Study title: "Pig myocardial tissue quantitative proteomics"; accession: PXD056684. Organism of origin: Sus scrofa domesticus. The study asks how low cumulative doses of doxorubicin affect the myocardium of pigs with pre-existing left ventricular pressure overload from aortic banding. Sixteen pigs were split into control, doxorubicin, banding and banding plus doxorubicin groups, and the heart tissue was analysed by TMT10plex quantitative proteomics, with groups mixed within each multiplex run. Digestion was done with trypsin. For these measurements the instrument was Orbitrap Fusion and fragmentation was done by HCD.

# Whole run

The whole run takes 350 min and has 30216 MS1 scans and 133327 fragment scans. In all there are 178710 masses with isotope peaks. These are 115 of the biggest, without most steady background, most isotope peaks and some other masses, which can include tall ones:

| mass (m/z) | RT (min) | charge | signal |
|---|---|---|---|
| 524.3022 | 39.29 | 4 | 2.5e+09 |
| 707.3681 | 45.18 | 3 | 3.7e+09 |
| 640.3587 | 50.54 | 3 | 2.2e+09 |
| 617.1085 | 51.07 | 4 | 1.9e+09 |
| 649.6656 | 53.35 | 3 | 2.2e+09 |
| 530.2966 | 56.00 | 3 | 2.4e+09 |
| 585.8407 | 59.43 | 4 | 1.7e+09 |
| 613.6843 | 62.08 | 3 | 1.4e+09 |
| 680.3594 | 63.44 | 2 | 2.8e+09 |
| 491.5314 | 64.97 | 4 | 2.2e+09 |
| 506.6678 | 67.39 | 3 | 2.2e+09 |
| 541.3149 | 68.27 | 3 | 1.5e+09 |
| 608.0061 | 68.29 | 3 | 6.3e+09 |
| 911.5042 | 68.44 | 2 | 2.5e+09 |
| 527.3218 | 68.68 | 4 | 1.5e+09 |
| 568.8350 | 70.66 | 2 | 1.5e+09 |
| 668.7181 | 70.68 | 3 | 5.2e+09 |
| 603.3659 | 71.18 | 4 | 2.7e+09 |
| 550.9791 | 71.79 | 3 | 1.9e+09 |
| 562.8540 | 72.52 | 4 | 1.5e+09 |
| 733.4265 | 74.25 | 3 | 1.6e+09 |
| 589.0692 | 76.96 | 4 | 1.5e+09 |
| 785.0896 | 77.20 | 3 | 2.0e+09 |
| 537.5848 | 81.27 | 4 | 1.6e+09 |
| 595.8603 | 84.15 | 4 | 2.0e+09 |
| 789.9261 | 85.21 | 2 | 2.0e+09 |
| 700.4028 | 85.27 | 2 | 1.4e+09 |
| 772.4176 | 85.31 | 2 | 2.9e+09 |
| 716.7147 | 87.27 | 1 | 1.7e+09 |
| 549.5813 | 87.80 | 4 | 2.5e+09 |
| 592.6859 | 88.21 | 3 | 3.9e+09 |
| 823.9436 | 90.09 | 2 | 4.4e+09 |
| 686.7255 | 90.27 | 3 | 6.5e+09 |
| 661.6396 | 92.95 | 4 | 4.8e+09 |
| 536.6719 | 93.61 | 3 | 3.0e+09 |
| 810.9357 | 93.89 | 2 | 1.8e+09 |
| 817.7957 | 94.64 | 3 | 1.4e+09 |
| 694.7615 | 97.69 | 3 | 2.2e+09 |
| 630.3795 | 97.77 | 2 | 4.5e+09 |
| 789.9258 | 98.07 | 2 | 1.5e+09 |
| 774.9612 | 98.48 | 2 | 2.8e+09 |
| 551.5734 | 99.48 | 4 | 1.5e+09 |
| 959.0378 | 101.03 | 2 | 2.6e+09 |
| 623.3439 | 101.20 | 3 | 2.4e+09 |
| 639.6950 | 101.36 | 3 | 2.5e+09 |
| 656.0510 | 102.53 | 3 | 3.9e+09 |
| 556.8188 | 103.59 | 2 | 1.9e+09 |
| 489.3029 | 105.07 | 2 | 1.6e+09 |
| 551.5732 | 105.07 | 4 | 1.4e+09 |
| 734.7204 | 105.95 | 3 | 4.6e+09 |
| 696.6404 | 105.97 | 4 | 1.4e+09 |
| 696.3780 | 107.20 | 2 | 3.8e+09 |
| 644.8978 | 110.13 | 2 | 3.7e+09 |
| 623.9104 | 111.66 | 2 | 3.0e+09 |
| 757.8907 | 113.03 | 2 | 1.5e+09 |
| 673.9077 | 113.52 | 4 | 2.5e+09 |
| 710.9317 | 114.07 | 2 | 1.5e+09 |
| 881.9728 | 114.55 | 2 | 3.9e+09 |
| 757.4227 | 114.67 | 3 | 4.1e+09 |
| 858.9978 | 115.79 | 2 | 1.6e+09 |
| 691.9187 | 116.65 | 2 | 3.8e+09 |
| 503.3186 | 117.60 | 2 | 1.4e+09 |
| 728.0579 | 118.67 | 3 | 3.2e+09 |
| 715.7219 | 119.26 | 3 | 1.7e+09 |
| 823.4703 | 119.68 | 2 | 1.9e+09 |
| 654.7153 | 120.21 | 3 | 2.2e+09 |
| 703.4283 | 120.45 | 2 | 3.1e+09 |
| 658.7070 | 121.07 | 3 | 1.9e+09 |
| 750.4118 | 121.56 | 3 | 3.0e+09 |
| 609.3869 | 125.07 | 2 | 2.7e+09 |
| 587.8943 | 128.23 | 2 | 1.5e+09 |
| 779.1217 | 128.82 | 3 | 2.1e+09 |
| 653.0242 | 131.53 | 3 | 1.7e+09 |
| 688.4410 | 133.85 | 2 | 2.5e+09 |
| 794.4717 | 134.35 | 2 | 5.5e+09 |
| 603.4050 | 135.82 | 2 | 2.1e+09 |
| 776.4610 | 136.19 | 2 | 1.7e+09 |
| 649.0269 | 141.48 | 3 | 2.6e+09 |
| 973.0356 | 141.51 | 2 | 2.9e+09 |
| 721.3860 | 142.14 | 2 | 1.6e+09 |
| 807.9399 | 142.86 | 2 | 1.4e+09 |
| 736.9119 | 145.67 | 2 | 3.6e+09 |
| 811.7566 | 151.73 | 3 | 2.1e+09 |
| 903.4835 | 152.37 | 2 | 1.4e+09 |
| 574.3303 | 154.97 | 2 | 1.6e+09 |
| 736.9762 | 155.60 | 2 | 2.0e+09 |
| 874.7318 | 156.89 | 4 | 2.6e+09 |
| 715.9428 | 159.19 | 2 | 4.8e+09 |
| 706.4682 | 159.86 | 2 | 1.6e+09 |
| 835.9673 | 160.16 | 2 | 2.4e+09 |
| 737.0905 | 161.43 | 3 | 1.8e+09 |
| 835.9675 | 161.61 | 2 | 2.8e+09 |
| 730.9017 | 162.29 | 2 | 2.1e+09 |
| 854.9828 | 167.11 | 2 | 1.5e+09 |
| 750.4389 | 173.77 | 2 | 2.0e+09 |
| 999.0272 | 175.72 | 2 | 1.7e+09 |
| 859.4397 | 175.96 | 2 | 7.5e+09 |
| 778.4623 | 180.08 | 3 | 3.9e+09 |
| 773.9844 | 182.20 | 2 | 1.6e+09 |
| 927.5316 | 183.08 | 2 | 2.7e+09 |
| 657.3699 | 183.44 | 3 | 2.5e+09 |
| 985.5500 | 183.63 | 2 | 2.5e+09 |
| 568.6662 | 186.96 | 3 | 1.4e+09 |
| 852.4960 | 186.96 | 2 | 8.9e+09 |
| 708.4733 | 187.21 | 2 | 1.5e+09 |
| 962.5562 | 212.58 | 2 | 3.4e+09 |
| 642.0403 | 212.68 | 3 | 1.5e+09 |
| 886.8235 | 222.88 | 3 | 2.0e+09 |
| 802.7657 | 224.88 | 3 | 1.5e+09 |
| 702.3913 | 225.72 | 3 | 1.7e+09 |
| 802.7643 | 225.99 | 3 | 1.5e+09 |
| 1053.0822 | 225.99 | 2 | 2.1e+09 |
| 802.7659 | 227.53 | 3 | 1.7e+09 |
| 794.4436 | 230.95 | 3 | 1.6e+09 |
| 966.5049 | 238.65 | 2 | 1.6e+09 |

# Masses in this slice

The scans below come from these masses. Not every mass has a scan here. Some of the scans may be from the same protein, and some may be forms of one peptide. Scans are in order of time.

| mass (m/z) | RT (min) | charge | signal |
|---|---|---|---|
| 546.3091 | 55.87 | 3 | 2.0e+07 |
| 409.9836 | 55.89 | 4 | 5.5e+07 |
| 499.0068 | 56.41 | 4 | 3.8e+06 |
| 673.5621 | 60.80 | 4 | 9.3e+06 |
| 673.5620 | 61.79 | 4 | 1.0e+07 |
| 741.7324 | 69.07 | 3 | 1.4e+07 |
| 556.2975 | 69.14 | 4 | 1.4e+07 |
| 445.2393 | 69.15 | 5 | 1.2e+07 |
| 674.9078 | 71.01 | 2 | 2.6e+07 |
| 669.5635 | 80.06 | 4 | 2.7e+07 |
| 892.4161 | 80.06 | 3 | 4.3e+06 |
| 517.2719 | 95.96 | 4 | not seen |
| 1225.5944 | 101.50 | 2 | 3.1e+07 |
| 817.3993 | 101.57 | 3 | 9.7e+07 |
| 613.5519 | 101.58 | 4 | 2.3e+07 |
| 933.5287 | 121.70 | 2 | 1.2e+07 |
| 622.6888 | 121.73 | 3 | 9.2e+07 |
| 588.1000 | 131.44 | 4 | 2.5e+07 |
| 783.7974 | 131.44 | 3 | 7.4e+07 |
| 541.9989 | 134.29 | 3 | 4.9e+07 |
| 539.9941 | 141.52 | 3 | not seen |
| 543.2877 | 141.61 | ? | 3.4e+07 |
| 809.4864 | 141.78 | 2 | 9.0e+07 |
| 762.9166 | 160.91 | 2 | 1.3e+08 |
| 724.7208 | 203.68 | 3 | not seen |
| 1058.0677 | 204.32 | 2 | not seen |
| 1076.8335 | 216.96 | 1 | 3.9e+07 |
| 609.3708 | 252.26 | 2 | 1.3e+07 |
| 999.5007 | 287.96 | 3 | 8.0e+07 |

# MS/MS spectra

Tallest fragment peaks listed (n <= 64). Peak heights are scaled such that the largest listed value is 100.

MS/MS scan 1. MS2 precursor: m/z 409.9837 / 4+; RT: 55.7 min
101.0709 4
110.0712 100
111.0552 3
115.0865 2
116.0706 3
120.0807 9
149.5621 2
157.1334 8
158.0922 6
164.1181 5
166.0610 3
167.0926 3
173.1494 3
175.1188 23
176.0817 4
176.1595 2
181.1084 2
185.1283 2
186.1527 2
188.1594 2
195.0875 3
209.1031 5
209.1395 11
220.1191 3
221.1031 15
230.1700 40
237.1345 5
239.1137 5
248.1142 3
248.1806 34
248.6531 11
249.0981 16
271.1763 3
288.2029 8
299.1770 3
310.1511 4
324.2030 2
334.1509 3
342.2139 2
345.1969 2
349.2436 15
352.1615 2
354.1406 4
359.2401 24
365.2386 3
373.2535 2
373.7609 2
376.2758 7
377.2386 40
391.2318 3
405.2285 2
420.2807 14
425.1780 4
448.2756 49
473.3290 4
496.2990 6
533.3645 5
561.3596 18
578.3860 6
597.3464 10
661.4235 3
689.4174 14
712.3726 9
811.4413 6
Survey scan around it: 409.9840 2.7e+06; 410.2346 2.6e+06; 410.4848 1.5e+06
Labelled peaks:
101.0709  imm. Q
110.0712  imm. H
120.0807  imm. F
157.1334  int. AL-CO
158.0922  y1-NH3+
175.1188  y1+
181.1084  int. HA-CO
185.1283  int. AL
209.1031  int. HA
209.1395  int. HV-CO
221.1031  int. TH-H2O
230.1700  intact tag
237.1345  int. HV
239.1137  int. TH
248.6531  y4++
271.1763  y2-NH3+
288.2029  y2+
299.1770  y5++
310.1511  int. THA
342.2139  y3-NH3+
349.2436  a1+
352.1615  int. HVD
354.1406  int. DTH
359.2401  y3+
377.2386  b1+
405.2285  b5-NH3++
420.2807  a2+
425.1780  int. DTHA
448.2756  b2+
496.2990  y4+
533.3645  a3+
561.3596  b3+
597.3464  y5+
661.4235  a4+
689.4174  b4+
712.3726  y6+
811.4413  y7+
Likeliest peptide: [+229.1629]-FALQHVDTHALR - confident
Source protein: Myomesin 2 (MYOM2, A0A8D1E6J6)

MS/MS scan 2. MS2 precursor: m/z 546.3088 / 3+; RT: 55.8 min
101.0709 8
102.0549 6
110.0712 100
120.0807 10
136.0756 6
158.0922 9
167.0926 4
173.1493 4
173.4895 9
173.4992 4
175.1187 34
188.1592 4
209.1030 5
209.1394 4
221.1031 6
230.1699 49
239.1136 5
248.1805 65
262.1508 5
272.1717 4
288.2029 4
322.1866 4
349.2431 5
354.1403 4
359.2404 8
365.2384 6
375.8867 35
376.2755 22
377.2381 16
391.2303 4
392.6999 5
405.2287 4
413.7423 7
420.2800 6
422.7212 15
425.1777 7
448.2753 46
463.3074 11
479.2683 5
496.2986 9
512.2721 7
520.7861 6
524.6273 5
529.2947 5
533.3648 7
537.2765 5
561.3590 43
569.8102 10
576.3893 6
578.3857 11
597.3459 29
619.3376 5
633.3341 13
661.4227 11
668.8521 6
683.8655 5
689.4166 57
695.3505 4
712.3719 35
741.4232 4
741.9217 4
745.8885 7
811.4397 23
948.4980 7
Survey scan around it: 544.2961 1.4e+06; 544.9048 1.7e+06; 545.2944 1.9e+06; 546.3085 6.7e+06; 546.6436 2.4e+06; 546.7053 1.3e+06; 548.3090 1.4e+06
The same neutral mass as scan 1, at another charge and at about the same time. The peaks in common include scan 1's b4+, y1+, y2+, y3+, y4+, y5+, y6+ and y7+.
Labelled peaks:
101.0709  imm. Q
110.0712  imm. H
120.0807  imm. F
158.0922  y1-NH3+
175.1187  y1+
209.1030  int. HA
221.1031  int. TH-H2O
230.1699  intact tag
239.1136  int. TH
288.2029  y2+
322.1866  int. HAL
349.2431  a1+
354.1403  int. DTH
359.2404  y3+
377.2381  b1+
405.2287  b5-NH3++
413.7423  b5++
420.2800  a2+
425.1777  int. DTHA
448.2753  b2+
479.2683  y4-NH3+
496.2986  y4+
512.2721  b7-NH3++
520.7861  b7++
533.3648  a3+
561.3590  b3+
597.3459  y5+
661.4227  a4+
689.4166  b4+
695.3505  y6-NH3+
712.3719  y6+
811.4397  y7+
948.4980  y8+
Likeliest peptide: [+229.1629]-FALQHVDTHALR - confident
Source protein: Myomesin 2 (MYOM2, A0A8D1E6J6)

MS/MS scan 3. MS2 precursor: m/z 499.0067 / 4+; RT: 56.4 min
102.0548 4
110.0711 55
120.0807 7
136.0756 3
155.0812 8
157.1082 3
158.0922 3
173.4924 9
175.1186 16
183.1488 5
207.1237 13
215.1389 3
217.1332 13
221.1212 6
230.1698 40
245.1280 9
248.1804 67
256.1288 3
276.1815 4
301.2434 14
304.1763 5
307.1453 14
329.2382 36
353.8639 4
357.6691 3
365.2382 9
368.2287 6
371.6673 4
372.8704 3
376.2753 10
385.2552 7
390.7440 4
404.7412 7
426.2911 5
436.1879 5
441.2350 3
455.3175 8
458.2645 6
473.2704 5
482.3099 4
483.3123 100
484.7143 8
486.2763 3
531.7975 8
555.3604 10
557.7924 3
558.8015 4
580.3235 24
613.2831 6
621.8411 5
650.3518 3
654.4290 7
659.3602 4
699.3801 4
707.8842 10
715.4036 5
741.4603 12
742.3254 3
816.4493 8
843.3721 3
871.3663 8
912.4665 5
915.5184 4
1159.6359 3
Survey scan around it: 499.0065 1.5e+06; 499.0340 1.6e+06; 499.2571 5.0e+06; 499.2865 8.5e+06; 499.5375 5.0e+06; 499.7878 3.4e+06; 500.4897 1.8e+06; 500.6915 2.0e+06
Labelled peaks:
102.0548  imm. E
110.0711  imm. H
120.0807  imm. F
157.1082  y1-H2O+
158.0922  y1-NH3+
175.1186  y1+
221.1212  b3++
276.1815  a2+
304.1763  b2+
307.1453  b5++
368.2287  y3-NH3+
371.6673  b6++
385.2552  y3+
436.1879  b7++
441.2350  b3+
484.7143  b8++
555.3604  y5+
613.2831  b5+
654.4290  y6+
741.4603  y7+
742.3254  b6+
843.3721  a7+
871.3663  b7+
Likeliest peptide: RFHGDEEPFHSVGLPIR - confident
Source protein: Myomesin 2 (MYOM2, A0A8D1E6J6)

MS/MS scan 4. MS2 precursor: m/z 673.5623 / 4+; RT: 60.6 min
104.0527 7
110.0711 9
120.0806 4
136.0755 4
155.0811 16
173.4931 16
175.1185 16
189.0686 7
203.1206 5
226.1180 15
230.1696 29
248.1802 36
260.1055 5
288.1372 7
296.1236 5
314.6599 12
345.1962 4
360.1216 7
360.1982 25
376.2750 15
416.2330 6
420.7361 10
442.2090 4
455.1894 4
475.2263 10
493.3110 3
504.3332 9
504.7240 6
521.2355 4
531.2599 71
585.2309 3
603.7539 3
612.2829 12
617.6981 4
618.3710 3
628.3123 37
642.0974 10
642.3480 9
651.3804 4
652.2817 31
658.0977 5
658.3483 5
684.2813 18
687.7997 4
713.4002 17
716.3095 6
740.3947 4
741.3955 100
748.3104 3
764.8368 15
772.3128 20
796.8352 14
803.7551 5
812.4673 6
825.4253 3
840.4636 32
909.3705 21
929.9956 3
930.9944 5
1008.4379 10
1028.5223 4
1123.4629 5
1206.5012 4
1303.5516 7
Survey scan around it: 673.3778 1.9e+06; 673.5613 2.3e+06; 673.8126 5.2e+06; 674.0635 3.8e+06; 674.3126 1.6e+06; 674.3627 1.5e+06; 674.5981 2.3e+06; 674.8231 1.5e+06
Labelled peaks:
104.0527  imm. M
110.0711  imm. H
155.0811  int. PG
175.1185  y1+
189.0686  int. MG
226.1180  int. GAP
230.1696  intact tag
260.1055  int. MGA
288.1372  int. VMG
345.1962  b1+
360.1216  int. PM[+15.9949]D
360.1982  y3+
416.2330  b2+
455.1894  y7++
475.2263  y4+
504.7240  y8++
531.2599  b3+
585.2309  int. PGAPM[+15.9949]D
612.2829  y5+
628.3123  b4+
652.2817  y11-CH4SO++
684.2813  y11++
713.4002  a5+
716.3095  y13-CH4SO++
741.3955  b5+
748.3104  y13++
764.8368  y14-CH4SO++
772.3128  y6+
796.8352  y14++
812.4673  a6+
840.4636  b6+
909.3705  y7+
1008.4379  y8+
1028.5223  b8+
1123.4629  y9+
1206.5012  y10-CH4SO+
1303.5516  y11-CH4SO+
Likeliest peptide: [+229.1629]-DADPLVMGAPGAPM[+15.9949]DVHC[+57.0215]HDANR - confident
Source protein: Myomesin 2 (MYOM2, A0A8D1E6J6)

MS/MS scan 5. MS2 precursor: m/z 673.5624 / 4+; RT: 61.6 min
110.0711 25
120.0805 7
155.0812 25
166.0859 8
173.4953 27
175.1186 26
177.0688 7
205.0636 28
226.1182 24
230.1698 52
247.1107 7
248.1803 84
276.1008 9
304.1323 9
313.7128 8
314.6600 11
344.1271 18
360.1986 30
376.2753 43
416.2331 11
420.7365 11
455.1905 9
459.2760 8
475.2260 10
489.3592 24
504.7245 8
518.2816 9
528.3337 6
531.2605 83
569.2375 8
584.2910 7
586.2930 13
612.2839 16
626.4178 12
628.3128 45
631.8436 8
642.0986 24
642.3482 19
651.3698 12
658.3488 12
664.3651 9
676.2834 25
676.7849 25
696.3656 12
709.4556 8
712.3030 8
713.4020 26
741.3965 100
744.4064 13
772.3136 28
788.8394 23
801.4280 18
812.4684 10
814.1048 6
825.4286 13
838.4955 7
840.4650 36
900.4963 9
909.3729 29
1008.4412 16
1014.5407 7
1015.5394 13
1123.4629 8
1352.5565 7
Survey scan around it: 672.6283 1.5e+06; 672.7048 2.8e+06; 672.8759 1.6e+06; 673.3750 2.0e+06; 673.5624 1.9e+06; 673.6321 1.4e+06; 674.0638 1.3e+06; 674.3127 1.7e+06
Same precursor as scan 4. A modification may sit on another residue here, which would move the fragments between the two sites. Shared peaks include scan 4's y4+, y5+, y6+, y7+, y7++, y8+, y8++ and y9+.
Labelled peaks:
110.0711  imm. H
155.0812  int. PG
175.1186  y1+
177.0688  int. M[+15.9949]G-CO
205.0636  int. M[+15.9949]G
226.1182  int. GAP
230.1698  intact tag
247.1107  int. VM[+15.9949]
276.1008  int. M[+15.9949]GA
304.1323  int. VM[+15.9949]G
344.1271  int. PMD
360.1986  y3+
416.2331  b2+
455.1905  y7++
475.2260  y4+
504.7245  y8++
531.2605  b3+
569.2375  int. PGAPMD
612.2839  y5+
628.3128  b4+
676.2834  y11++
676.7849  y11++ iso1
713.4020  a5+
741.3965  b5+
772.3136  y6+
788.8394  y14++
812.4684  a6+
840.4650  b6+
909.3729  y7+
1008.4412  y8+
1123.4629  y9+
Likeliest peptide: [+229.1629]-DADPLVM[+15.9949]GAPGAPMDVHC[+57.0215]HDANR - confident
Source protein: Myomesin 2 (MYOM2, A0A8D1E6J6)

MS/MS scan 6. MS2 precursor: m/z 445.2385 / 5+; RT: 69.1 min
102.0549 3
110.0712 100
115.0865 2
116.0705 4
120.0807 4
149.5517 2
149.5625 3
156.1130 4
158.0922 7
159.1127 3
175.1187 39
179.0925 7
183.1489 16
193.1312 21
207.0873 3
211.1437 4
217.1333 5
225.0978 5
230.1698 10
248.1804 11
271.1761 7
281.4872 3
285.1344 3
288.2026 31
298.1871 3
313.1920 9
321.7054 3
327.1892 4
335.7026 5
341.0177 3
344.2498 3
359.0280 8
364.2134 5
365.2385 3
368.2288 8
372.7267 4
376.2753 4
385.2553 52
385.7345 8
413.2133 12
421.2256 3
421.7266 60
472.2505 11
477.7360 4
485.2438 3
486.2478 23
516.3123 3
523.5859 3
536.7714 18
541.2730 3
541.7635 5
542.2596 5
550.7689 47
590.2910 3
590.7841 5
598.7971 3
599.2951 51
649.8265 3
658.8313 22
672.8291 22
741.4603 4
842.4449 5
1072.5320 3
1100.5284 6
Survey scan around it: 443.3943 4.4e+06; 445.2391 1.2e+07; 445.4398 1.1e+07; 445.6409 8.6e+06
Relative to scan 3, this peptide measures about 229.16 Da heavier. The peaks in common include scan 3's y1+, y3+ and y7+. Moved by the same mass, divided by the ion's charge: scan 3's b3++ to 335.7026, b5+ to 842.4449, b5++ to 421.7266, b6++ to 486.2478, b7+ to 1100.5284.
Labelled peaks:
102.0549  imm. E
110.0712  imm. H
120.0807  imm. F
158.0922  y1-NH3+
175.1187  y1+
183.1489  int. LP-CO
193.1312  y3++
207.0873  int. HS-H2O
211.1437  int. LP
225.0978  int. HS
230.1698  intact tag
271.1761  y2-NH3+
281.4872  b5+++
285.1344  int. FH
288.2026  y2+
327.1892  b3-NH3++
335.7026  b3++
364.2134  b4++
368.2288  y3-NH3+
385.2553  y3+
413.2133  b5-NH3++
421.7266  b5++
477.7360  b6-NH3++
486.2478  b6++
516.3123  b2-NH3+
523.5859  b11+++
541.7635  b7-H2O++
542.2596  b7-NH3++
550.7689  b7++
590.2910  b8-H2O++
590.7841  b8-NH3++
599.2951  b8++
672.8291  b9++
741.4603  y7+
842.4449  b5+
1072.5320  a7+
1100.5284  b7+
Likeliest peptide: [+229.1629]-RFHGDEEPFHSVGLPIR - confident
Source protein: Myomesin 2 (MYOM2, A0A8D1E6J6)

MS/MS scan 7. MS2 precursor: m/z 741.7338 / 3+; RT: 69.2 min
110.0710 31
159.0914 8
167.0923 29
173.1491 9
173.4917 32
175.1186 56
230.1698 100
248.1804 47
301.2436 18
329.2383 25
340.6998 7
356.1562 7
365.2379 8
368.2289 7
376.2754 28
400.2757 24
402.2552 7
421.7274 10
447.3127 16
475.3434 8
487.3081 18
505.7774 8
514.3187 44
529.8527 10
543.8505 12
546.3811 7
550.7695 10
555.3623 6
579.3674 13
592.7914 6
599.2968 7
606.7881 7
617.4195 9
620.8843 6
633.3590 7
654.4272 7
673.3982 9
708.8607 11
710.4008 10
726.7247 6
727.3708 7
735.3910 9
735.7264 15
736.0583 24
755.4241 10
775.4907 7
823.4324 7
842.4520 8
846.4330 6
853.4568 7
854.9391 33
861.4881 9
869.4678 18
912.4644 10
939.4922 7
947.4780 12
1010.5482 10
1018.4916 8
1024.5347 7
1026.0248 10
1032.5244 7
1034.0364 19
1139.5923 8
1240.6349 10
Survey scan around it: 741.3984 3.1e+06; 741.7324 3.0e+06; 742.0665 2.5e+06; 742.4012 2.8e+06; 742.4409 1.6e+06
Labelled peaks:
110.0710  imm. H
175.1186  y1+
230.1698  intact tag
368.2289  y3-NH3+
421.7274  b5++
550.7695  b7++
555.3623  y5+
599.2968  b8++
654.4272  y6+
710.4008  b4-NH3+
735.3910  precursor-H2O+++
735.7264  precursor-NH3+++
736.0583  precursor-NH3+++ iso1
842.4520  b5+
861.4881  y8-NH3+
1024.5347  b16++
Likeliest peptide: [+229.1629]-RFHGDEEPFHSVGLPIR via the M+1 peak - tentative
Source protein: Myomesin 2 (MYOM2, A0A8D1E6J6), if the peptide is right

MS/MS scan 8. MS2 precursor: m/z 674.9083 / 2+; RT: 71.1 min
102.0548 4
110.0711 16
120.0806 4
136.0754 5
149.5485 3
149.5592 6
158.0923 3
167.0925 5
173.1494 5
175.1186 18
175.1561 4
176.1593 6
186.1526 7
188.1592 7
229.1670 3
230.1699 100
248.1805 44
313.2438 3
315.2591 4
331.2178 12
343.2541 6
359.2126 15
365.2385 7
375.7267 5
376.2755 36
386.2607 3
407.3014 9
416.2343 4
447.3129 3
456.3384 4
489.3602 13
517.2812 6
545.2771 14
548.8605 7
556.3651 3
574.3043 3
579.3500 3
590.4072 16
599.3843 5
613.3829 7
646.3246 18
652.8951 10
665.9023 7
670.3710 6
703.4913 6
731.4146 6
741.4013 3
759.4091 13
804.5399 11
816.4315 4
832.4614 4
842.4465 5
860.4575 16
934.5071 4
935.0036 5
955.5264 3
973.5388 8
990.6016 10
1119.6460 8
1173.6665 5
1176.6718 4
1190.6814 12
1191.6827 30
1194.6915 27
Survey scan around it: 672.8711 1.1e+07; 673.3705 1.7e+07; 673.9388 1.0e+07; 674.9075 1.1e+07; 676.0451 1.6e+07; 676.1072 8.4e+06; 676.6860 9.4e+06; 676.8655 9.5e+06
Labelled peaks:
102.0548  imm. E
230.1699  intact tag
331.2178  a1+
359.2126  b1+
376.2755  y1+
416.2343  b2+
489.3602  y2+
517.2812  a3+
545.2771  b3+
590.4072  y3+
646.3246  b4+
665.9023  precursor-H2O++
703.4913  y4+
731.4146  a5+
741.4013  b5-H2O+
759.4091  b5+
804.5399  y5+
832.4614  a6+
842.4465  b6-H2O+
860.4575  b6+
955.5264  b7-H2O+
973.5388  b7+
990.6016  y7+
Likeliest peptide: [+229.1629]-EGETLTLK[+229.1629] - confident
Source protein: Myomesin 2 (MYOM2, A0A8D1E6J6)

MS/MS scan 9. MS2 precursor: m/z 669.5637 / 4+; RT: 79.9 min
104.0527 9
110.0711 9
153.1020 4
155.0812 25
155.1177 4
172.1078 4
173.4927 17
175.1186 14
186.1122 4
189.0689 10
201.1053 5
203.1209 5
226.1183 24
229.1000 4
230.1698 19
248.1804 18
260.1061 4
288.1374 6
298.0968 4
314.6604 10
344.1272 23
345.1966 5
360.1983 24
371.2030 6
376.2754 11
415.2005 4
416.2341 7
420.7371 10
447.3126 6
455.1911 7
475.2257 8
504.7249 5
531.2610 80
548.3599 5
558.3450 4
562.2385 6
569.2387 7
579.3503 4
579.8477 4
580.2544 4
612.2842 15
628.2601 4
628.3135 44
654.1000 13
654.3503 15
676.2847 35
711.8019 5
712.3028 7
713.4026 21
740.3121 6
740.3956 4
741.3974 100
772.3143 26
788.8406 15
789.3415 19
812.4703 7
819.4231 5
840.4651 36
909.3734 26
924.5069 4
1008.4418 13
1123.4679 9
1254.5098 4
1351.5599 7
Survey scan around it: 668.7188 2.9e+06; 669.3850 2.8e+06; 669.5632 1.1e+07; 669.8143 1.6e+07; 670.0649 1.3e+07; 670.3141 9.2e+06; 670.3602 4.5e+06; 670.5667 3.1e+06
Compared with scan 4, this peptide measures about 15.99 Da lighter. Shared peaks include scan 4's y4+, y5+, y6+, y7+, y7++, y8+, y8++ and y9+. Shifted by that mass, divided by the ion's charge: that scan's y11++ to 676.2847, y13++ to 740.3121, y14++ to 788.8406.
Labelled peaks:
104.0527  imm. M
110.0711  imm. H
155.0812  int. PG
175.1186  y1+
189.0689  int. MG
201.1053  int. PM-CO
226.1183  int. GAP
229.1000  int. PM
230.1698  intact tag
260.1061  int. MGA
288.1374  int. VMG
298.0968  int. HC[+57.0215]
344.1272  int. PMD
345.1966  b1+
360.1983  y3+
416.2341  b2+
455.1911  y7++
475.2257  y4+
504.7249  y8++
531.2610  b3+
562.2385  y9++
569.2387  int. PGAPMD
580.2544  int. PMDVH
612.2842  y5+
628.3135  b4+
676.2847  y11++
711.8019  y12++
712.3028  y12++ iso1
713.4026  a5+
740.3121  y13++
741.3974  b5+
772.3143  y6+
788.8406  y14++
789.3415  y14++ iso1
812.4703  a6+
840.4651  b6+
909.3734  y7+
1008.4418  y8+
1123.4679  y9+
1254.5098  y10+
1351.5599  y11+
Likeliest peptide: [+229.1629]-DADPLVMGAPGAPMDVHC[+57.0215]HDANR - confident
Source protein: Myomesin 2 (MYOM2, A0A8D1E6J6)

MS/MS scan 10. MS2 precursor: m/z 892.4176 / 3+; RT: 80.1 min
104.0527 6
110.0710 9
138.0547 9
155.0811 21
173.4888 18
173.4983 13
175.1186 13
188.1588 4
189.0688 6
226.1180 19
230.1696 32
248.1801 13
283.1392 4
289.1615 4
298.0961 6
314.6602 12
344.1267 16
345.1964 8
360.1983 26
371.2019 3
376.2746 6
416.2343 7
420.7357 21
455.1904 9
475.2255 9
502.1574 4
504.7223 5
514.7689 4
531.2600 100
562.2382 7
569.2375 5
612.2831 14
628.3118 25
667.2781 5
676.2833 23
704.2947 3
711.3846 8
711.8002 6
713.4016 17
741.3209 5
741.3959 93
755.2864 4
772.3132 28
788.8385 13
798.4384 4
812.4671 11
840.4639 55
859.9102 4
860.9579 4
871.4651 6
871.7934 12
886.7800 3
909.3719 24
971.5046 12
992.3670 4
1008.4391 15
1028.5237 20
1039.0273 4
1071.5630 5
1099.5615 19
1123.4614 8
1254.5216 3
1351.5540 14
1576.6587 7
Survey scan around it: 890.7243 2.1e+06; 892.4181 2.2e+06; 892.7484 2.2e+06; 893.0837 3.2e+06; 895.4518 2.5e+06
Same neutral mass as scan 9, in a different charge state and at about the same time. Shared peaks include scan 9's y8+, y8++, y9+, y9++, y11+, y11++, y12++ and y14++.
Labelled peaks:
104.0527  imm. M
110.0710  imm. H
155.0811  int. PG
175.1186  y1+
189.0688  int. MG
226.1180  int. GAP
230.1696  intact tag
283.1392  int. GAPG
289.1615  y2+
298.0961  int. HC[+57.0215]
344.1267  int. PMD
345.1964  b1+
360.1983  y3+
416.2343  b2+
455.1904  y7++
475.2255  y4+
504.7223  y8++
531.2600  b3+
562.2382  y9++
569.2375  int. PGAPMD
612.2831  y5+
628.3118  b4+
667.2781  y11-H2O++
676.2833  y11++
711.8002  y12++
713.4016  a5+
741.3959  b5+
755.2864  y6-NH3+
772.3132  y6+
788.8385  y14++
812.4671  a6+
840.4639  b6+
909.3719  y7+
971.5046  b7+
1008.4391  y8+
1028.5237  b8+
1071.5630  a9+
1099.5615  b9+
1123.4614  y9+
1351.5540  y11+
1576.6587  y14+
Likeliest peptide: [+229.1629]-DADPLVMGAPGAPMDVHC[+57.0215]HDANR - confident
Source protein: Myomesin 2 (MYOM2, A0A8D1E6J6)

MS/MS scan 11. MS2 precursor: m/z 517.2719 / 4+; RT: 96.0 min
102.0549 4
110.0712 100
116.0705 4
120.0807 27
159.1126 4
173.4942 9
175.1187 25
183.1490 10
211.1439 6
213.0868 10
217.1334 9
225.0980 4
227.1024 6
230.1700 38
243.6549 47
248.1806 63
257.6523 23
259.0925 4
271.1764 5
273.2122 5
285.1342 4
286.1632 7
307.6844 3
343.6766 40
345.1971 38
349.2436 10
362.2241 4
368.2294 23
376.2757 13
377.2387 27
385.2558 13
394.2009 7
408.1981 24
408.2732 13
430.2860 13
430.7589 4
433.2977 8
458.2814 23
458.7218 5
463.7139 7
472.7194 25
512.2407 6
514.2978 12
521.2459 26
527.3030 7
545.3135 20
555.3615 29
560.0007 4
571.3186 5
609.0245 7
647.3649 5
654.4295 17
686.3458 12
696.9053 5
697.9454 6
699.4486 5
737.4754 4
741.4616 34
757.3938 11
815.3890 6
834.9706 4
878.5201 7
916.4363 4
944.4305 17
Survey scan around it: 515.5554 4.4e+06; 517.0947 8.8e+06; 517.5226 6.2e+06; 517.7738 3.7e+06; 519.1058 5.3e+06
Compared with scan 3, the neutral mass is about 73.06 Da heavier. Shared peaks include scan 3's y1+, y3+, y5+, y6+ and y7+. Shifted by that mass, divided by the ion's charge: scan 3's b2+ to 377.2387 (b1+ here), b3+ to 514.2978 (b2+ here), b3++ to 257.6523 (b2++ here), b5+ to 686.3458 (b4+ here), b5++ to 343.6766 (b4++ here).
Labelled peaks:
102.0549  imm. E
110.0712  imm. H
120.0807  imm. F
175.1187  y1+
183.1490  int. LP-CO
211.1439  int. LP
225.0980  int. HS
227.1024  int. EP
230.1700  intact tag
257.6523  b2++
259.0925  int. EE
271.1764  y2-NH3+
285.1342  int. FH
286.1632  b3++
343.6766  b4++
349.2436  a1+
368.2294  y3-NH3+
377.2387  b1+
385.2558  y3+
408.1981  b5++
430.7589  y8-H2O++
463.7139  b6-H2O++
472.7194  b6++
512.2407  b7-H2O++
514.2978  b2+
521.2459  b7++
555.3615  y5+
571.3186  b3+
654.4295  y6+
686.3458  b4+
741.4616  y7+
815.3890  b5+
878.5201  y8+
916.4363  a6+
944.4305  b6+
Likeliest peptide: [+229.1629]-FHGDEEPFHSVGLPIR - confident
Source protein: Myomesin 2 (MYOM2, A0A8D1E6J6)

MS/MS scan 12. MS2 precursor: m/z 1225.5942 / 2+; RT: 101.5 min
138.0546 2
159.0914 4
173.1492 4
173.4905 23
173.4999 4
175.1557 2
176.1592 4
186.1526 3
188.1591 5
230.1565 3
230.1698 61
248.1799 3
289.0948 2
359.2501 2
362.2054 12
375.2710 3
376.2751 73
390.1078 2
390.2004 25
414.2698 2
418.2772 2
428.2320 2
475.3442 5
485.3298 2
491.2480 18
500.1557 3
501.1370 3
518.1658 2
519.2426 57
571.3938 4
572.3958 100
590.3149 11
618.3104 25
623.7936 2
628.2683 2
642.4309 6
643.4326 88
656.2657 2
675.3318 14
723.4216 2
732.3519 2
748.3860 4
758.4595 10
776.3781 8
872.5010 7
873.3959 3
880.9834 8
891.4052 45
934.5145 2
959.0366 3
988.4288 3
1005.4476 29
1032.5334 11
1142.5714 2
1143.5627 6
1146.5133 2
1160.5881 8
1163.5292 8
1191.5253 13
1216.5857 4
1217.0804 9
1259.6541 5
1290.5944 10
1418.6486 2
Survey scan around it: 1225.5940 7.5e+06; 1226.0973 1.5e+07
Labelled peaks:
159.0914  imm. W
230.1698  intact tag
289.0948  int. QC[+57.0215]
359.2501  y1-NH3+
362.2054  a1+
376.2751  y1+
390.1078  int. C[+57.0215]ND
390.2004  b1+
475.3442  y2+
491.2480  a2+
518.1658  int. QC[+57.0215]ND
519.2426  b2+
572.3958  y3+
590.3149  a3+
618.3104  b3+
643.4326  y4+
675.3318  b4+
748.3860  a5+
758.4595  y5+
776.3781  b5+
872.5010  y6+
873.3959  b6-H2O+
891.4052  b6+
988.4288  b7-NH3+
1005.4476  b7+
1032.5334  y7+
1142.5714  y8-H2O+
1143.5627  y8-NH3+
1160.5881  y8+
1163.5292  a8+
1191.5253  b8+
1216.5857  precursor-H2O++
1217.0804  precursor-NH3++
1259.6541  y9+
1290.5944  b9+
1418.6486  b10+
Likeliest peptide: [+229.1629]-C[+57.0215]EVGTDNWVQC[+57.0215]NDAPVK[+229.1629] - confident
Source protein: Myomesin 2 (MYOM2, A0A8D1E6J6)

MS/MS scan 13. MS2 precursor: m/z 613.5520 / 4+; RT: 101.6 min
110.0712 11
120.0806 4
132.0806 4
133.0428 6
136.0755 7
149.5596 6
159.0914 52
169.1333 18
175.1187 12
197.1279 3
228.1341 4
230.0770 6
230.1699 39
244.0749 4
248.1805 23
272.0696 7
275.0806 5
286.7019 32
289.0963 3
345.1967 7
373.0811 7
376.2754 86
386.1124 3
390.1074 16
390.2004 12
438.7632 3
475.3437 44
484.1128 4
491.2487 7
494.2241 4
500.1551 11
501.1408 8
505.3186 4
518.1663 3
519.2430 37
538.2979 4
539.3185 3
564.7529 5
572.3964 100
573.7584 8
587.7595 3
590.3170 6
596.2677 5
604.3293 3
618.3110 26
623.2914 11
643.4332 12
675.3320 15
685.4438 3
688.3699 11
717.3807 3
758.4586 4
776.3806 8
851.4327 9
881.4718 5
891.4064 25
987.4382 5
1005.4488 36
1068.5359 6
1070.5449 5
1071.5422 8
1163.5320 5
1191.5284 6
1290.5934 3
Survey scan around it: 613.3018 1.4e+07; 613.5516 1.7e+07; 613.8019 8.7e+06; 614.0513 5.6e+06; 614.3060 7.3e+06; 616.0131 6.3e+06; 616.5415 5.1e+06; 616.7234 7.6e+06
Labelled peaks:
133.0428  imm. C(cam)
159.0914  imm. W
169.1333  int. PV-CO
197.1279  int. PV
228.1341  int. VQ
230.0770  int. DN
230.1699  intact tag
275.0806  int. C[+57.0215]N
286.7019  y3++
289.0963  int. QC[+57.0215]
376.2754  y1+
390.1074  int. C[+57.0215]ND
390.2004  b1+
475.3437  y2+
491.2487  a2+
518.1663  int. QC[+57.0215]ND
519.2430  b2+
572.3964  y3+
590.3170  a3+
618.3110  b3+
643.4332  y4+
675.3320  b4+
758.4586  y5+
776.3806  b5+
891.4064  b6+
987.4382  b7-H2O+
1005.4488  b7+
1163.5320  a8+
1191.5284  b8+
1290.5934  b9+
Likeliest peptide: [+229.1629]-C[+57.0215]EVGTDNWVQC[+57.0215]NDAPVK[+229.1629] via the M+1 peak - confident
Source protein: Myomesin 2 (MYOM2, A0A8D1E6J6)

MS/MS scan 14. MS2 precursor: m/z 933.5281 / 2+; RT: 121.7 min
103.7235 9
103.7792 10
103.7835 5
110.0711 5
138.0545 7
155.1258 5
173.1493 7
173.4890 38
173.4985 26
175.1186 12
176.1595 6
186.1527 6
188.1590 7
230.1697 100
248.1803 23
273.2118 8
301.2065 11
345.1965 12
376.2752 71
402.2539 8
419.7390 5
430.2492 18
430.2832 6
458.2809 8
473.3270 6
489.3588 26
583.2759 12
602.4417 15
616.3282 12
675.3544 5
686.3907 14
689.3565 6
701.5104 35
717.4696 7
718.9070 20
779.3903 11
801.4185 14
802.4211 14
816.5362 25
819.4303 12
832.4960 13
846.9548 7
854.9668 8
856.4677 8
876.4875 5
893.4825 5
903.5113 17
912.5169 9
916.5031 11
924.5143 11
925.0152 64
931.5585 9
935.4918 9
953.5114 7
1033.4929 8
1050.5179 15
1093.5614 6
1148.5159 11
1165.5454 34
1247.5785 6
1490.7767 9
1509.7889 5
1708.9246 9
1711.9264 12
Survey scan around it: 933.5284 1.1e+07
Labelled peaks:
230.1697  intact tag
273.2118  a1+
301.2065  b1+
376.2752  y1+
402.2539  a2+
430.2492  b2+
489.3588  y2+
583.2759  b7++
602.4417  y3+
616.3282  b3+
689.3565  b9++
701.5104  y4+
718.9070  y9++
779.3903  b4+
816.5362  y5+
924.5143  precursor-H2O++
925.0152  precursor-NH3++
931.5585  y6+
935.4918  b5+
1033.4929  b6-NH3+
1050.5179  b6+
1148.5159  b7-NH3+
1165.5454  b7+
1247.5785  b8-NH3+
1490.7767  b10+
Likeliest peptide: [+229.1629]-AEWYRDDVLLK[+229.1629] - confident
Source protein: Myomesin 2 (MYOM2, A0A8D1E6J6)

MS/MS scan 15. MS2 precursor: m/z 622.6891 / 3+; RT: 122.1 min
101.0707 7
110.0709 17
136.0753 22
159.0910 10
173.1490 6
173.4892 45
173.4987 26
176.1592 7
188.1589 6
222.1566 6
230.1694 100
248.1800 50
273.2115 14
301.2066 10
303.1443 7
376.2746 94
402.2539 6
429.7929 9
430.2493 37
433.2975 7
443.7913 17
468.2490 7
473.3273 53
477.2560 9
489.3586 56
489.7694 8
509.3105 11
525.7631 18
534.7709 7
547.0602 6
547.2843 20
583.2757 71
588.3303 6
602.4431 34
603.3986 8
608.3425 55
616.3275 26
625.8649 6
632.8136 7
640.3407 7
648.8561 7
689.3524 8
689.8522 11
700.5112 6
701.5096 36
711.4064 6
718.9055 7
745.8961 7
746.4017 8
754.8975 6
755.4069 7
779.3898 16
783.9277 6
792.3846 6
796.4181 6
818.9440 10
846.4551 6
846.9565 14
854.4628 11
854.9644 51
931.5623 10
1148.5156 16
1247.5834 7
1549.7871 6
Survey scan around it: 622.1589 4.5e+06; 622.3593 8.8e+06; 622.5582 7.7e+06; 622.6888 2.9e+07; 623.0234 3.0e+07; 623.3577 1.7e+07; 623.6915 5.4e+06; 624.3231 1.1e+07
The same neutral mass as scan 14, in a different charge state and at about the same time. Recurring here: that scan's b7++, b9++, y1+, y2+, y3+, y4+, y6+ and y9++.
Labelled peaks:
136.0753  imm. Y
159.0910  imm. W
230.1694  intact tag
273.2115  a1+
301.2066  b1+
376.2746  y1+
402.2539  a2+
430.2493  b2+
468.2490  b5++
489.3586  y2+
525.7631  b6++
583.2757  b7++
588.3303  a3+
602.4431  y3+
616.3275  b3+
625.8649  y8++
632.8136  b8++
689.3524  b9++
689.8522  b9++ iso1
701.5096  y4+
718.9055  y9++
745.8961  b10++
746.4017  b10++ iso1
779.3898  b4+
931.5623  y6+
1148.5156  b7-NH3+
1247.5834  b8-NH3+
Likeliest peptide: [+229.1629]-AEWYRDDVLLK[+229.1629] - confident
Source protein: Myomesin 2 (MYOM2, A0A8D1E6J6)

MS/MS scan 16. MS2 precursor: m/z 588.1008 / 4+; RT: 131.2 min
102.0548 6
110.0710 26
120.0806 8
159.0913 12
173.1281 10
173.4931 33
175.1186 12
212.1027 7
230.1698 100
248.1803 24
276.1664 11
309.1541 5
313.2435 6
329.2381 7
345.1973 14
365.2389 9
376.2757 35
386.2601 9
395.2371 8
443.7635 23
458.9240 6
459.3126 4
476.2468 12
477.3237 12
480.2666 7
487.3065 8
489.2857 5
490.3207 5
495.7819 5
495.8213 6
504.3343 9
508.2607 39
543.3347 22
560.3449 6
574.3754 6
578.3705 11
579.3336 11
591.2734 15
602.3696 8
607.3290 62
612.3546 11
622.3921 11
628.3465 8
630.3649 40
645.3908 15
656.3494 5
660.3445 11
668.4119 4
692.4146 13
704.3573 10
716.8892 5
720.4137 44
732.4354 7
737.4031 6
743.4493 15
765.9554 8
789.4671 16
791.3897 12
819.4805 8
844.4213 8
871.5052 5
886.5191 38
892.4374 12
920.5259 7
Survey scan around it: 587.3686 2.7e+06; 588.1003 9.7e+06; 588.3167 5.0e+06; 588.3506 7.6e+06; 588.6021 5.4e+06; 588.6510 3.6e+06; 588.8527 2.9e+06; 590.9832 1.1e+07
Labelled peaks:
159.0913  imm. W
212.1027  int. PN
230.1698  intact tag
309.1541  int. PPN
345.1973  b1+
376.2757  y1+
395.2371  y5++
443.7635  y6++
459.3126  y2-H2O+
477.3237  y2+
480.2666  a2+
508.2607  b2+
578.3705  y3+
579.3336  a3+
607.3290  b3+
622.3921  y7++
645.3908  int. TWK[+229.1629]
692.4146  y4+
720.4137  b4+
732.4354  b8++
765.9554  y9++
789.4671  y5+
819.4805  b5+
886.5191  y6+
920.5259  b6+
Likeliest peptide: [+229.1629]-DYVIVTWK[+229.1629]PPNTTK[+229.1629] - confident
Source protein: Myomesin 2 (MYOM2, A0A8D1E6J6)
Likely interfering peptide: [+229.1629]-VVDSLQTSLDAETR (3+, m/z 588.32): y1+ 175.1186, y2+ 276.1664, y4+ 476.2468, b3+ 543.3347, y5+ 591.2734, b4+ 630.3649, y6+ 704.3573, b5+ 743.4493, y7+ 791.3897, b6+ 871.5052, y8+ 892.4374

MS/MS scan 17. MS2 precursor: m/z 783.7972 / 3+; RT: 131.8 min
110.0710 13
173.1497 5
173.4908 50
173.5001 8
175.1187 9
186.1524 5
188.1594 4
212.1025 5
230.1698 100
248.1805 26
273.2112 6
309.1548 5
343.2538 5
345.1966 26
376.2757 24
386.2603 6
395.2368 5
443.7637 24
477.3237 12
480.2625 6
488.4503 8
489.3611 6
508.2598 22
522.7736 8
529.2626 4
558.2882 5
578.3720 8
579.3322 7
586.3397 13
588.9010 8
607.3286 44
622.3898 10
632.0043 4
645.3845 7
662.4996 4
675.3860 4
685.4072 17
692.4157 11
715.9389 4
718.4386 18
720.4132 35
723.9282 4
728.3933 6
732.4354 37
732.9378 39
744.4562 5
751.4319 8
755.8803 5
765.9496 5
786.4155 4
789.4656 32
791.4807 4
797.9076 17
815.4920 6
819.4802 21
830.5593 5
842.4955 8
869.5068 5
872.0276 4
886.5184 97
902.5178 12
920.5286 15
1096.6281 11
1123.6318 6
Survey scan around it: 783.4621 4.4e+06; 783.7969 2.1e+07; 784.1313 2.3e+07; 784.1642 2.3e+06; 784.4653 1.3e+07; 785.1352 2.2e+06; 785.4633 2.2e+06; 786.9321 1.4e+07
Same neutral mass as scan 16, at another charge. Recurring here: scan 16's y3+, y4+, y5+, y5++, y6+, y6++, y7++ and y9++.
Labelled peaks:
212.1025  int. PN
230.1698  intact tag
309.1548  int. PPN
345.1966  b1+
376.2757  y1+
395.2368  y5++
443.7637  y6++
477.3237  y2+
480.2625  a2+
508.2598  b2+
578.3720  y3+
579.3322  a3+
607.3286  b3+
622.3898  y7++
675.3860  y4-NH3+
692.4157  y4+
720.4132  b4+
723.9282  b8-NH3++
732.4354  b8++
732.9378  b8++ iso1
744.4562  int. VTWK[+229.1629]
765.9496  y9++
789.4656  y5+
791.4807  a5+
815.4920  y10++
819.4802  b5+
872.0276  y11++
886.5184  y6+
902.5178  b6-H2O+
920.5286  b6+
Likeliest peptide: [+229.1629]-DYVIVTWK[+229.1629]PPNTTK[+229.1629] - confident
Source protein: Myomesin 2 (MYOM2, A0A8D1E6J6)

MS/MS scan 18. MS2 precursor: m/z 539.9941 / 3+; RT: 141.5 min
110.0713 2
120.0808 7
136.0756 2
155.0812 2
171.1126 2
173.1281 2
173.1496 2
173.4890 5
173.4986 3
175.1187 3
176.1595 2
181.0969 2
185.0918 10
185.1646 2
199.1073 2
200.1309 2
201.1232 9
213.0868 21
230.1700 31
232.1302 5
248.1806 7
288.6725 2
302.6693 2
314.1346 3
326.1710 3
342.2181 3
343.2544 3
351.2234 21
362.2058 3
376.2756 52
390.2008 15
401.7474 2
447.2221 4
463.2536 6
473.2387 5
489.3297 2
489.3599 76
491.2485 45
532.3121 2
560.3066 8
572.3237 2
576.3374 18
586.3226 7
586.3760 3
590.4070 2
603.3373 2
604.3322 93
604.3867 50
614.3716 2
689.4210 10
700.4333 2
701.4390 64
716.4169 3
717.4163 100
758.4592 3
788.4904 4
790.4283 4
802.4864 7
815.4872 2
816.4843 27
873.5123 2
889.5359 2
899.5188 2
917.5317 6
Labelled peaks:
171.1126  int. TP-CO
173.1281  int. VT-CO
181.0969  int. TP-H2O
185.0918  int. PD-CO
199.1073  int. TP
201.1232  int. VT
213.0868  int. PD
230.1700  intact tag
314.1346  int. TPD
326.1710  int. PDL
342.2181  y4-H2O++
351.2234  y4++
362.2058  a1+
376.2756  y1+
390.2008  b1+
401.7474  y5++
463.2536  a2+
473.2387  b2-H2O+
489.3599  y2+
491.2485  b2+
576.3374  a3+
586.3226  b3-H2O+
586.3760  y3-H2O+
604.3322  b3+
604.3867  y3+
689.4210  a4+
701.4390  y4+
717.4163  b4+
788.4904  a5+
802.4864  y5+
816.4843  b5+
889.5359  a6+
899.5188  b6-H2O+
917.5317  b6+
Likeliest peptide: [+229.1629]-C[+57.0215]TLLVTPDLK[+229.1629] - confident
Source protein: Myomesin 2 (MYOM2, A0A8D1E6J6)

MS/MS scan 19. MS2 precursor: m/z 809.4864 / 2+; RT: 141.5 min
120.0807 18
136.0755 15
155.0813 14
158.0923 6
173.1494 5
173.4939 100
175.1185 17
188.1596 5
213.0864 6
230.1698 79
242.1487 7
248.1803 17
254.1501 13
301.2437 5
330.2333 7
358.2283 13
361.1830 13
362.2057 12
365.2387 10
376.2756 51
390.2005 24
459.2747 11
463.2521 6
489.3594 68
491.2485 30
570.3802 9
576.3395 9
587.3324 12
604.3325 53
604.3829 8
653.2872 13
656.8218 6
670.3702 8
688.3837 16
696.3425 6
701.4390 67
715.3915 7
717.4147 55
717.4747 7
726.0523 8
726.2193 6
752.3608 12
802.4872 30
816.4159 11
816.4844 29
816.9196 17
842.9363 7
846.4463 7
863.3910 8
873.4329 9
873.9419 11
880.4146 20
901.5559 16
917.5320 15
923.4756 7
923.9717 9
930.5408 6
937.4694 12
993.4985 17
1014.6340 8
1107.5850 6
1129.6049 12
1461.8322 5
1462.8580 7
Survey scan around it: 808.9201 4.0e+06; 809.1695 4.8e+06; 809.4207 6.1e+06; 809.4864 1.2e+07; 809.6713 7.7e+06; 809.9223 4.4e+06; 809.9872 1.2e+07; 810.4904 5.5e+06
Same neutral mass as scan 18, in a different charge state and at about the same time. Shared peaks include that scan's b4+, b5+, b6+, y1+, y2+, y3+, y4+ and y5+.
Labelled peaks:
213.0864  int. PD
230.1698  intact tag
362.2057  a1+
376.2756  y1+
390.2005  b1+
463.2521  a2+
489.3594  y2+
491.2485  b2+
576.3395  a3+
604.3325  b3+
604.3829  y3+
701.4390  y4+
717.4147  b4+
802.4872  y5+
816.4844  b5+
901.5559  y6+
917.5320  b6+
1014.6340  y7+
1129.6049  b8+
Likeliest peptide: [+229.1629]-C[+57.0215]TLLVTPDLK[+229.1629] - confident
Source protein: Myomesin 2 (MYOM2, A0A8D1E6J6)

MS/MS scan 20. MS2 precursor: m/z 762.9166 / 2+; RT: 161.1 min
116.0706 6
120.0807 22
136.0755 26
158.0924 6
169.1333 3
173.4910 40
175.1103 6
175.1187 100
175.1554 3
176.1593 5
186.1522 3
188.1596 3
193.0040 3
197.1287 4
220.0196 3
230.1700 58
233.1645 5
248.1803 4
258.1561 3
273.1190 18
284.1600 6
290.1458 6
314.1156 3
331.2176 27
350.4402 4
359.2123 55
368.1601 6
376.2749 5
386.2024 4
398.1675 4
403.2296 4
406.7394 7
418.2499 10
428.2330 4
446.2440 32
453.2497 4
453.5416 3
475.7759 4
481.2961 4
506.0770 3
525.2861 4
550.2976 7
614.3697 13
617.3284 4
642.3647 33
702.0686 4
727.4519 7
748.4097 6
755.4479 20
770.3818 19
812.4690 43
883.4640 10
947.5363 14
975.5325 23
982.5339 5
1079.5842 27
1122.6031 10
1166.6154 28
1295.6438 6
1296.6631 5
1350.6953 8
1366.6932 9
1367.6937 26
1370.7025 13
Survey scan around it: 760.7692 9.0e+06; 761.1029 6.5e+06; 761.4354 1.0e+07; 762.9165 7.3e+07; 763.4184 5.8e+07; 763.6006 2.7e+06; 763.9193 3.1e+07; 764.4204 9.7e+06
Labelled peaks:
120.0807  imm. F
136.0755  imm. Y
158.0924  y1-NH3+
169.1333  int. PV-CO
175.1187  y1+
197.1287  int. PV
230.1700  intact tag
273.1190  y2-NH3+
284.1600  int. SPV
290.1458  y2+
331.2176  a1+
359.2123  b1+
368.1601  int. GYF
386.2024  y3-NH3+
403.2296  y3+
418.2499  a2+
428.2330  b2-H2O+
446.2440  b2+
525.2861  b3-H2O+
550.2976  y4+
614.3697  a4+
642.3647  b4+
727.4519  a5+
755.4479  b5+
770.3818  y6+
812.4690  b6+
883.4640  y7+
947.5363  a7+
975.5325  b7+
982.5339  y8+
1079.5842  y9+
1122.6031  b8+
1166.6154  y10+
Likeliest peptide: [+229.1629]-ESPVLGYFIDR - confident
Source protein: Myomesin 2 (MYOM2, A0A8D1E6J6)

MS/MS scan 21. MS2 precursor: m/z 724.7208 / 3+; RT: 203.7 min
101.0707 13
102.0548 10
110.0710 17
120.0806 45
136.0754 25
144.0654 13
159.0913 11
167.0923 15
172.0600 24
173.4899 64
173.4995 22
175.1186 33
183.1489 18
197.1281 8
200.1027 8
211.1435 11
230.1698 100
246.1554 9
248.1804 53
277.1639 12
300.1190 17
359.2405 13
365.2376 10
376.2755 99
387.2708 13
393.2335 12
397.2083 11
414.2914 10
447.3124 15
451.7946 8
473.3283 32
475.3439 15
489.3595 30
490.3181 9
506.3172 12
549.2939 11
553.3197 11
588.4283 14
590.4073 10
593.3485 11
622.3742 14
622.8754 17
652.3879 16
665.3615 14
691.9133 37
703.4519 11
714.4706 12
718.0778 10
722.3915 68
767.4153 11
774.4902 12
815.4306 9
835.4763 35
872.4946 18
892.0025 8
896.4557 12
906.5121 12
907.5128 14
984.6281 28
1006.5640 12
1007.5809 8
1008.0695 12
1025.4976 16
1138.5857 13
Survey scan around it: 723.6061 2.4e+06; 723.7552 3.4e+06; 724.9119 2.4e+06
Labelled peaks:
101.0707  imm. Q
102.0548  imm. E
110.0710  imm. H
136.0754  imm. Y
175.1186  y1+
230.1698  intact tag
246.1554  y2+
277.1639  y4++
359.2405  y3+
365.2376  a1+
393.2335  b1+
506.3172  b2+
553.3197  y4+
593.3485  b3+
652.3879  y5+
722.3915  b4+
767.4153  y6+
835.4763  b5+
896.4557  y7+
906.5121  b6+
907.5128  b6+ iso1
1025.4976  y8+
1138.5857  y9+
Likeliest peptide: [+229.1629]-YLSELAQLEEDVH[+57.0215]LAR - fairly confident
Source protein: Myomesin 2 (MYOM2, A0A8D1E6J6)

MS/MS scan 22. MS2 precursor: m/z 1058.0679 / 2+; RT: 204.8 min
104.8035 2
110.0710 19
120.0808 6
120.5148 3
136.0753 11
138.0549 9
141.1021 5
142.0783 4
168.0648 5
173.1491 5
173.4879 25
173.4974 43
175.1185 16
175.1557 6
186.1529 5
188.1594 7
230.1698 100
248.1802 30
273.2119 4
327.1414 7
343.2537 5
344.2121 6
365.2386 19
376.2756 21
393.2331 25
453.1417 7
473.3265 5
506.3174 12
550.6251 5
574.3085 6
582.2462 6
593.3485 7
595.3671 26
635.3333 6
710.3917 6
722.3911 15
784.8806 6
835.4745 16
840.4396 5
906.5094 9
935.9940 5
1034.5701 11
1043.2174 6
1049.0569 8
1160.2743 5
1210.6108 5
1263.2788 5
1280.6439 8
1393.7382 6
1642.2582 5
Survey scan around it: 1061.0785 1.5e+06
Against scan 21, this peptide measures about 57.02 Da lighter. Shared peaks include scan 21's b1+, b2+, b3+, b4+, b5+, b6+ and y1+. Shifted by that mass: scan 21's y5+ to 595.3671, y6+ to 710.3917.
Labelled peaks:
110.0710  imm. H
136.0753  imm. Y
175.1185  y1+
230.1698  intact tag
365.2386  a1+
393.2331  b1+
506.3174  b2+
593.3485  b3+
595.3671  y5+
710.3917  y6+
722.3911  b4+
835.4745  b5+
906.5094  b6+
1034.5701  b7+
1049.0569  precursor-H2O++
1393.7382  y12+
Likeliest peptide: [+229.1629]-YLSELAQLEEDVHLAR - confident
Source protein: Myomesin 2 (MYOM2, A0A8D1E6J6)

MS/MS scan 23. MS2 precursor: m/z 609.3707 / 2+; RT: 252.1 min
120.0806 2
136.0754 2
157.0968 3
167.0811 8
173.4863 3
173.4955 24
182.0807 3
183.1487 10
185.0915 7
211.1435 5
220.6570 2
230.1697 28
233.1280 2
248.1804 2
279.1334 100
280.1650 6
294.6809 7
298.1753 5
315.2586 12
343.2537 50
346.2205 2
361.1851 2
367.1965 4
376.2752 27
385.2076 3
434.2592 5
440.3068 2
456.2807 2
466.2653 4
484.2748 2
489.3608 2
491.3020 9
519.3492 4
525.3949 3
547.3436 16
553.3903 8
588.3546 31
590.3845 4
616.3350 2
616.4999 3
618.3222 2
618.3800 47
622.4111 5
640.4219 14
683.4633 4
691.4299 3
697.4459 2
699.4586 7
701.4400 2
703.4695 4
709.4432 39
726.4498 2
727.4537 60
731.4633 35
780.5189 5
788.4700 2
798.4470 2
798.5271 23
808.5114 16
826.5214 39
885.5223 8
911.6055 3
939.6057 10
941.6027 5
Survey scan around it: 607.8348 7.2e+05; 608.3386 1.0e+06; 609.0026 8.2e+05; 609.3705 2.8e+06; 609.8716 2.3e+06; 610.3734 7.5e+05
Labelled peaks:
136.0754  imm. Y
182.0807  y1+
183.1487  int. PL-CO
211.1435  int. PL
230.1697  intact tag
279.1334  y2+
280.1650  int. PLS-H2O
298.1753  int. PLS
315.2586  a1+
343.2537  b1+
385.2076  int. PLSS
440.3068  b2+
484.2748  int. PLSSV
525.3949  a3+
553.3903  b3+
622.4111  b4-H2O+
640.4219  b4+
699.4586  a5+
709.4432  b5-H2O+
727.4537  b5+
798.5271  a6+
808.5114  b6-H2O+
826.5214  b6+
911.6055  a7+
939.6057  b7+
Likeliest peptide: [+229.1629]-LPLSSVIPY - confident
Source protein: Myomesin 2 (MYOM2, A0A8D1E6J6)

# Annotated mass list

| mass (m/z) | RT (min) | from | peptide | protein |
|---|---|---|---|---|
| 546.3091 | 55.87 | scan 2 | [+229.1629]-FALQHVDTHALR | MYOM2 |
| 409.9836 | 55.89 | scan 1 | [+229.1629]-FALQHVDTHALR | MYOM2 |
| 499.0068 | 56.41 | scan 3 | RFHGDEEPFHSVGLPIR | MYOM2 |
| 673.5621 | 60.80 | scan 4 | [+229.1629]-DADPLVMGAPGAPM[+15.9949]DVHC[+57.0215]HDANR | MYOM2 |
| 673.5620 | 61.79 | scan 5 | [+229.1629]-DADPLVM[+15.9949]GAPGAPMDVHC[+57.0215]HDANR | MYOM2 |
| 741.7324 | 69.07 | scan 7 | [+229.1629]-RFHGDEEPFHSVGLPIR via the M+1 peak (only a guess) | MYOM2, if the peptide is right |
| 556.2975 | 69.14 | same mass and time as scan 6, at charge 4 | [+229.1629]-RFHGDEEPFHSVGLPIR | MYOM2 |
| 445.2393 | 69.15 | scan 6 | [+229.1629]-RFHGDEEPFHSVGLPIR | MYOM2 |
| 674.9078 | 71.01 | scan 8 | [+229.1629]-EGETLTLK[+229.1629] | MYOM2 |
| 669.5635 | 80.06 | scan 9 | [+229.1629]-DADPLVMGAPGAPMDVHC[+57.0215]HDANR | MYOM2 |
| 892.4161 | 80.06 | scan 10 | [+229.1629]-DADPLVMGAPGAPMDVHC[+57.0215]HDANR | MYOM2 |
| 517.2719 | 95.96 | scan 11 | [+229.1629]-FHGDEEPFHSVGLPIR | MYOM2 |
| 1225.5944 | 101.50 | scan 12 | [+229.1629]-C[+57.0215]EVGTDNWVQC[+57.0215]NDAPVK[+229.1629] | MYOM2 |
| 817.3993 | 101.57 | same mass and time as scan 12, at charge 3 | [+229.1629]-C[+57.0215]EVGTDNWVQC[+57.0215]NDAPVK[+229.1629] | MYOM2 |
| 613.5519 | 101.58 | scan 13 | [+229.1629]-C[+57.0215]EVGTDNWVQC[+57.0215]NDAPVK[+229.1629] via the M+1 peak | MYOM2 |
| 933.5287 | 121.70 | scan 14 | [+229.1629]-AEWYRDDVLLK[+229.1629] | MYOM2 |
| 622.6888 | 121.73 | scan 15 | [+229.1629]-AEWYRDDVLLK[+229.1629] | MYOM2 |
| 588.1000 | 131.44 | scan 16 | [+229.1629]-DYVIVTWK[+229.1629]PPNTTK[+229.1629] | MYOM2 |
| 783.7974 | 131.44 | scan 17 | [+229.1629]-DYVIVTWK[+229.1629]PPNTTK[+229.1629] | MYOM2 |
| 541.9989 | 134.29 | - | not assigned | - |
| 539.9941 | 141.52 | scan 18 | [+229.1629]-C[+57.0215]TLLVTPDLK[+229.1629] | MYOM2 |
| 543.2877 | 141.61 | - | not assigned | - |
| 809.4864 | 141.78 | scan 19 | [+229.1629]-C[+57.0215]TLLVTPDLK[+229.1629] | MYOM2 |
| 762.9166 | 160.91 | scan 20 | [+229.1629]-ESPVLGYFIDR | MYOM2 |
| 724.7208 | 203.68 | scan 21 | [+229.1629]-YLSELAQLEEDVH[+57.0215]LAR | MYOM2 |
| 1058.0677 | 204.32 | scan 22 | [+229.1629]-YLSELAQLEEDVHLAR | MYOM2 |
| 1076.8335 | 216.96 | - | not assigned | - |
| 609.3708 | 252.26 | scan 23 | [+229.1629]-LPLSSVIPY | MYOM2 |
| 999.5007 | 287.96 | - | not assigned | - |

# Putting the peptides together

- Scans 1, 2, 3, 4, 5, 6, 8, 9, 10, 11, 12, 13, 14, 15, 16, 17, 18, 19, 20, 21, 22 and 23: 12 peptides of Myomesin 2 (MYOM2, A0A8D1E6J6). These scans cover residues 118-133, 143-154, 270-295, 313-330, 336-346 and 396-460 of its 1484 residues. Scan 7 may belong here too.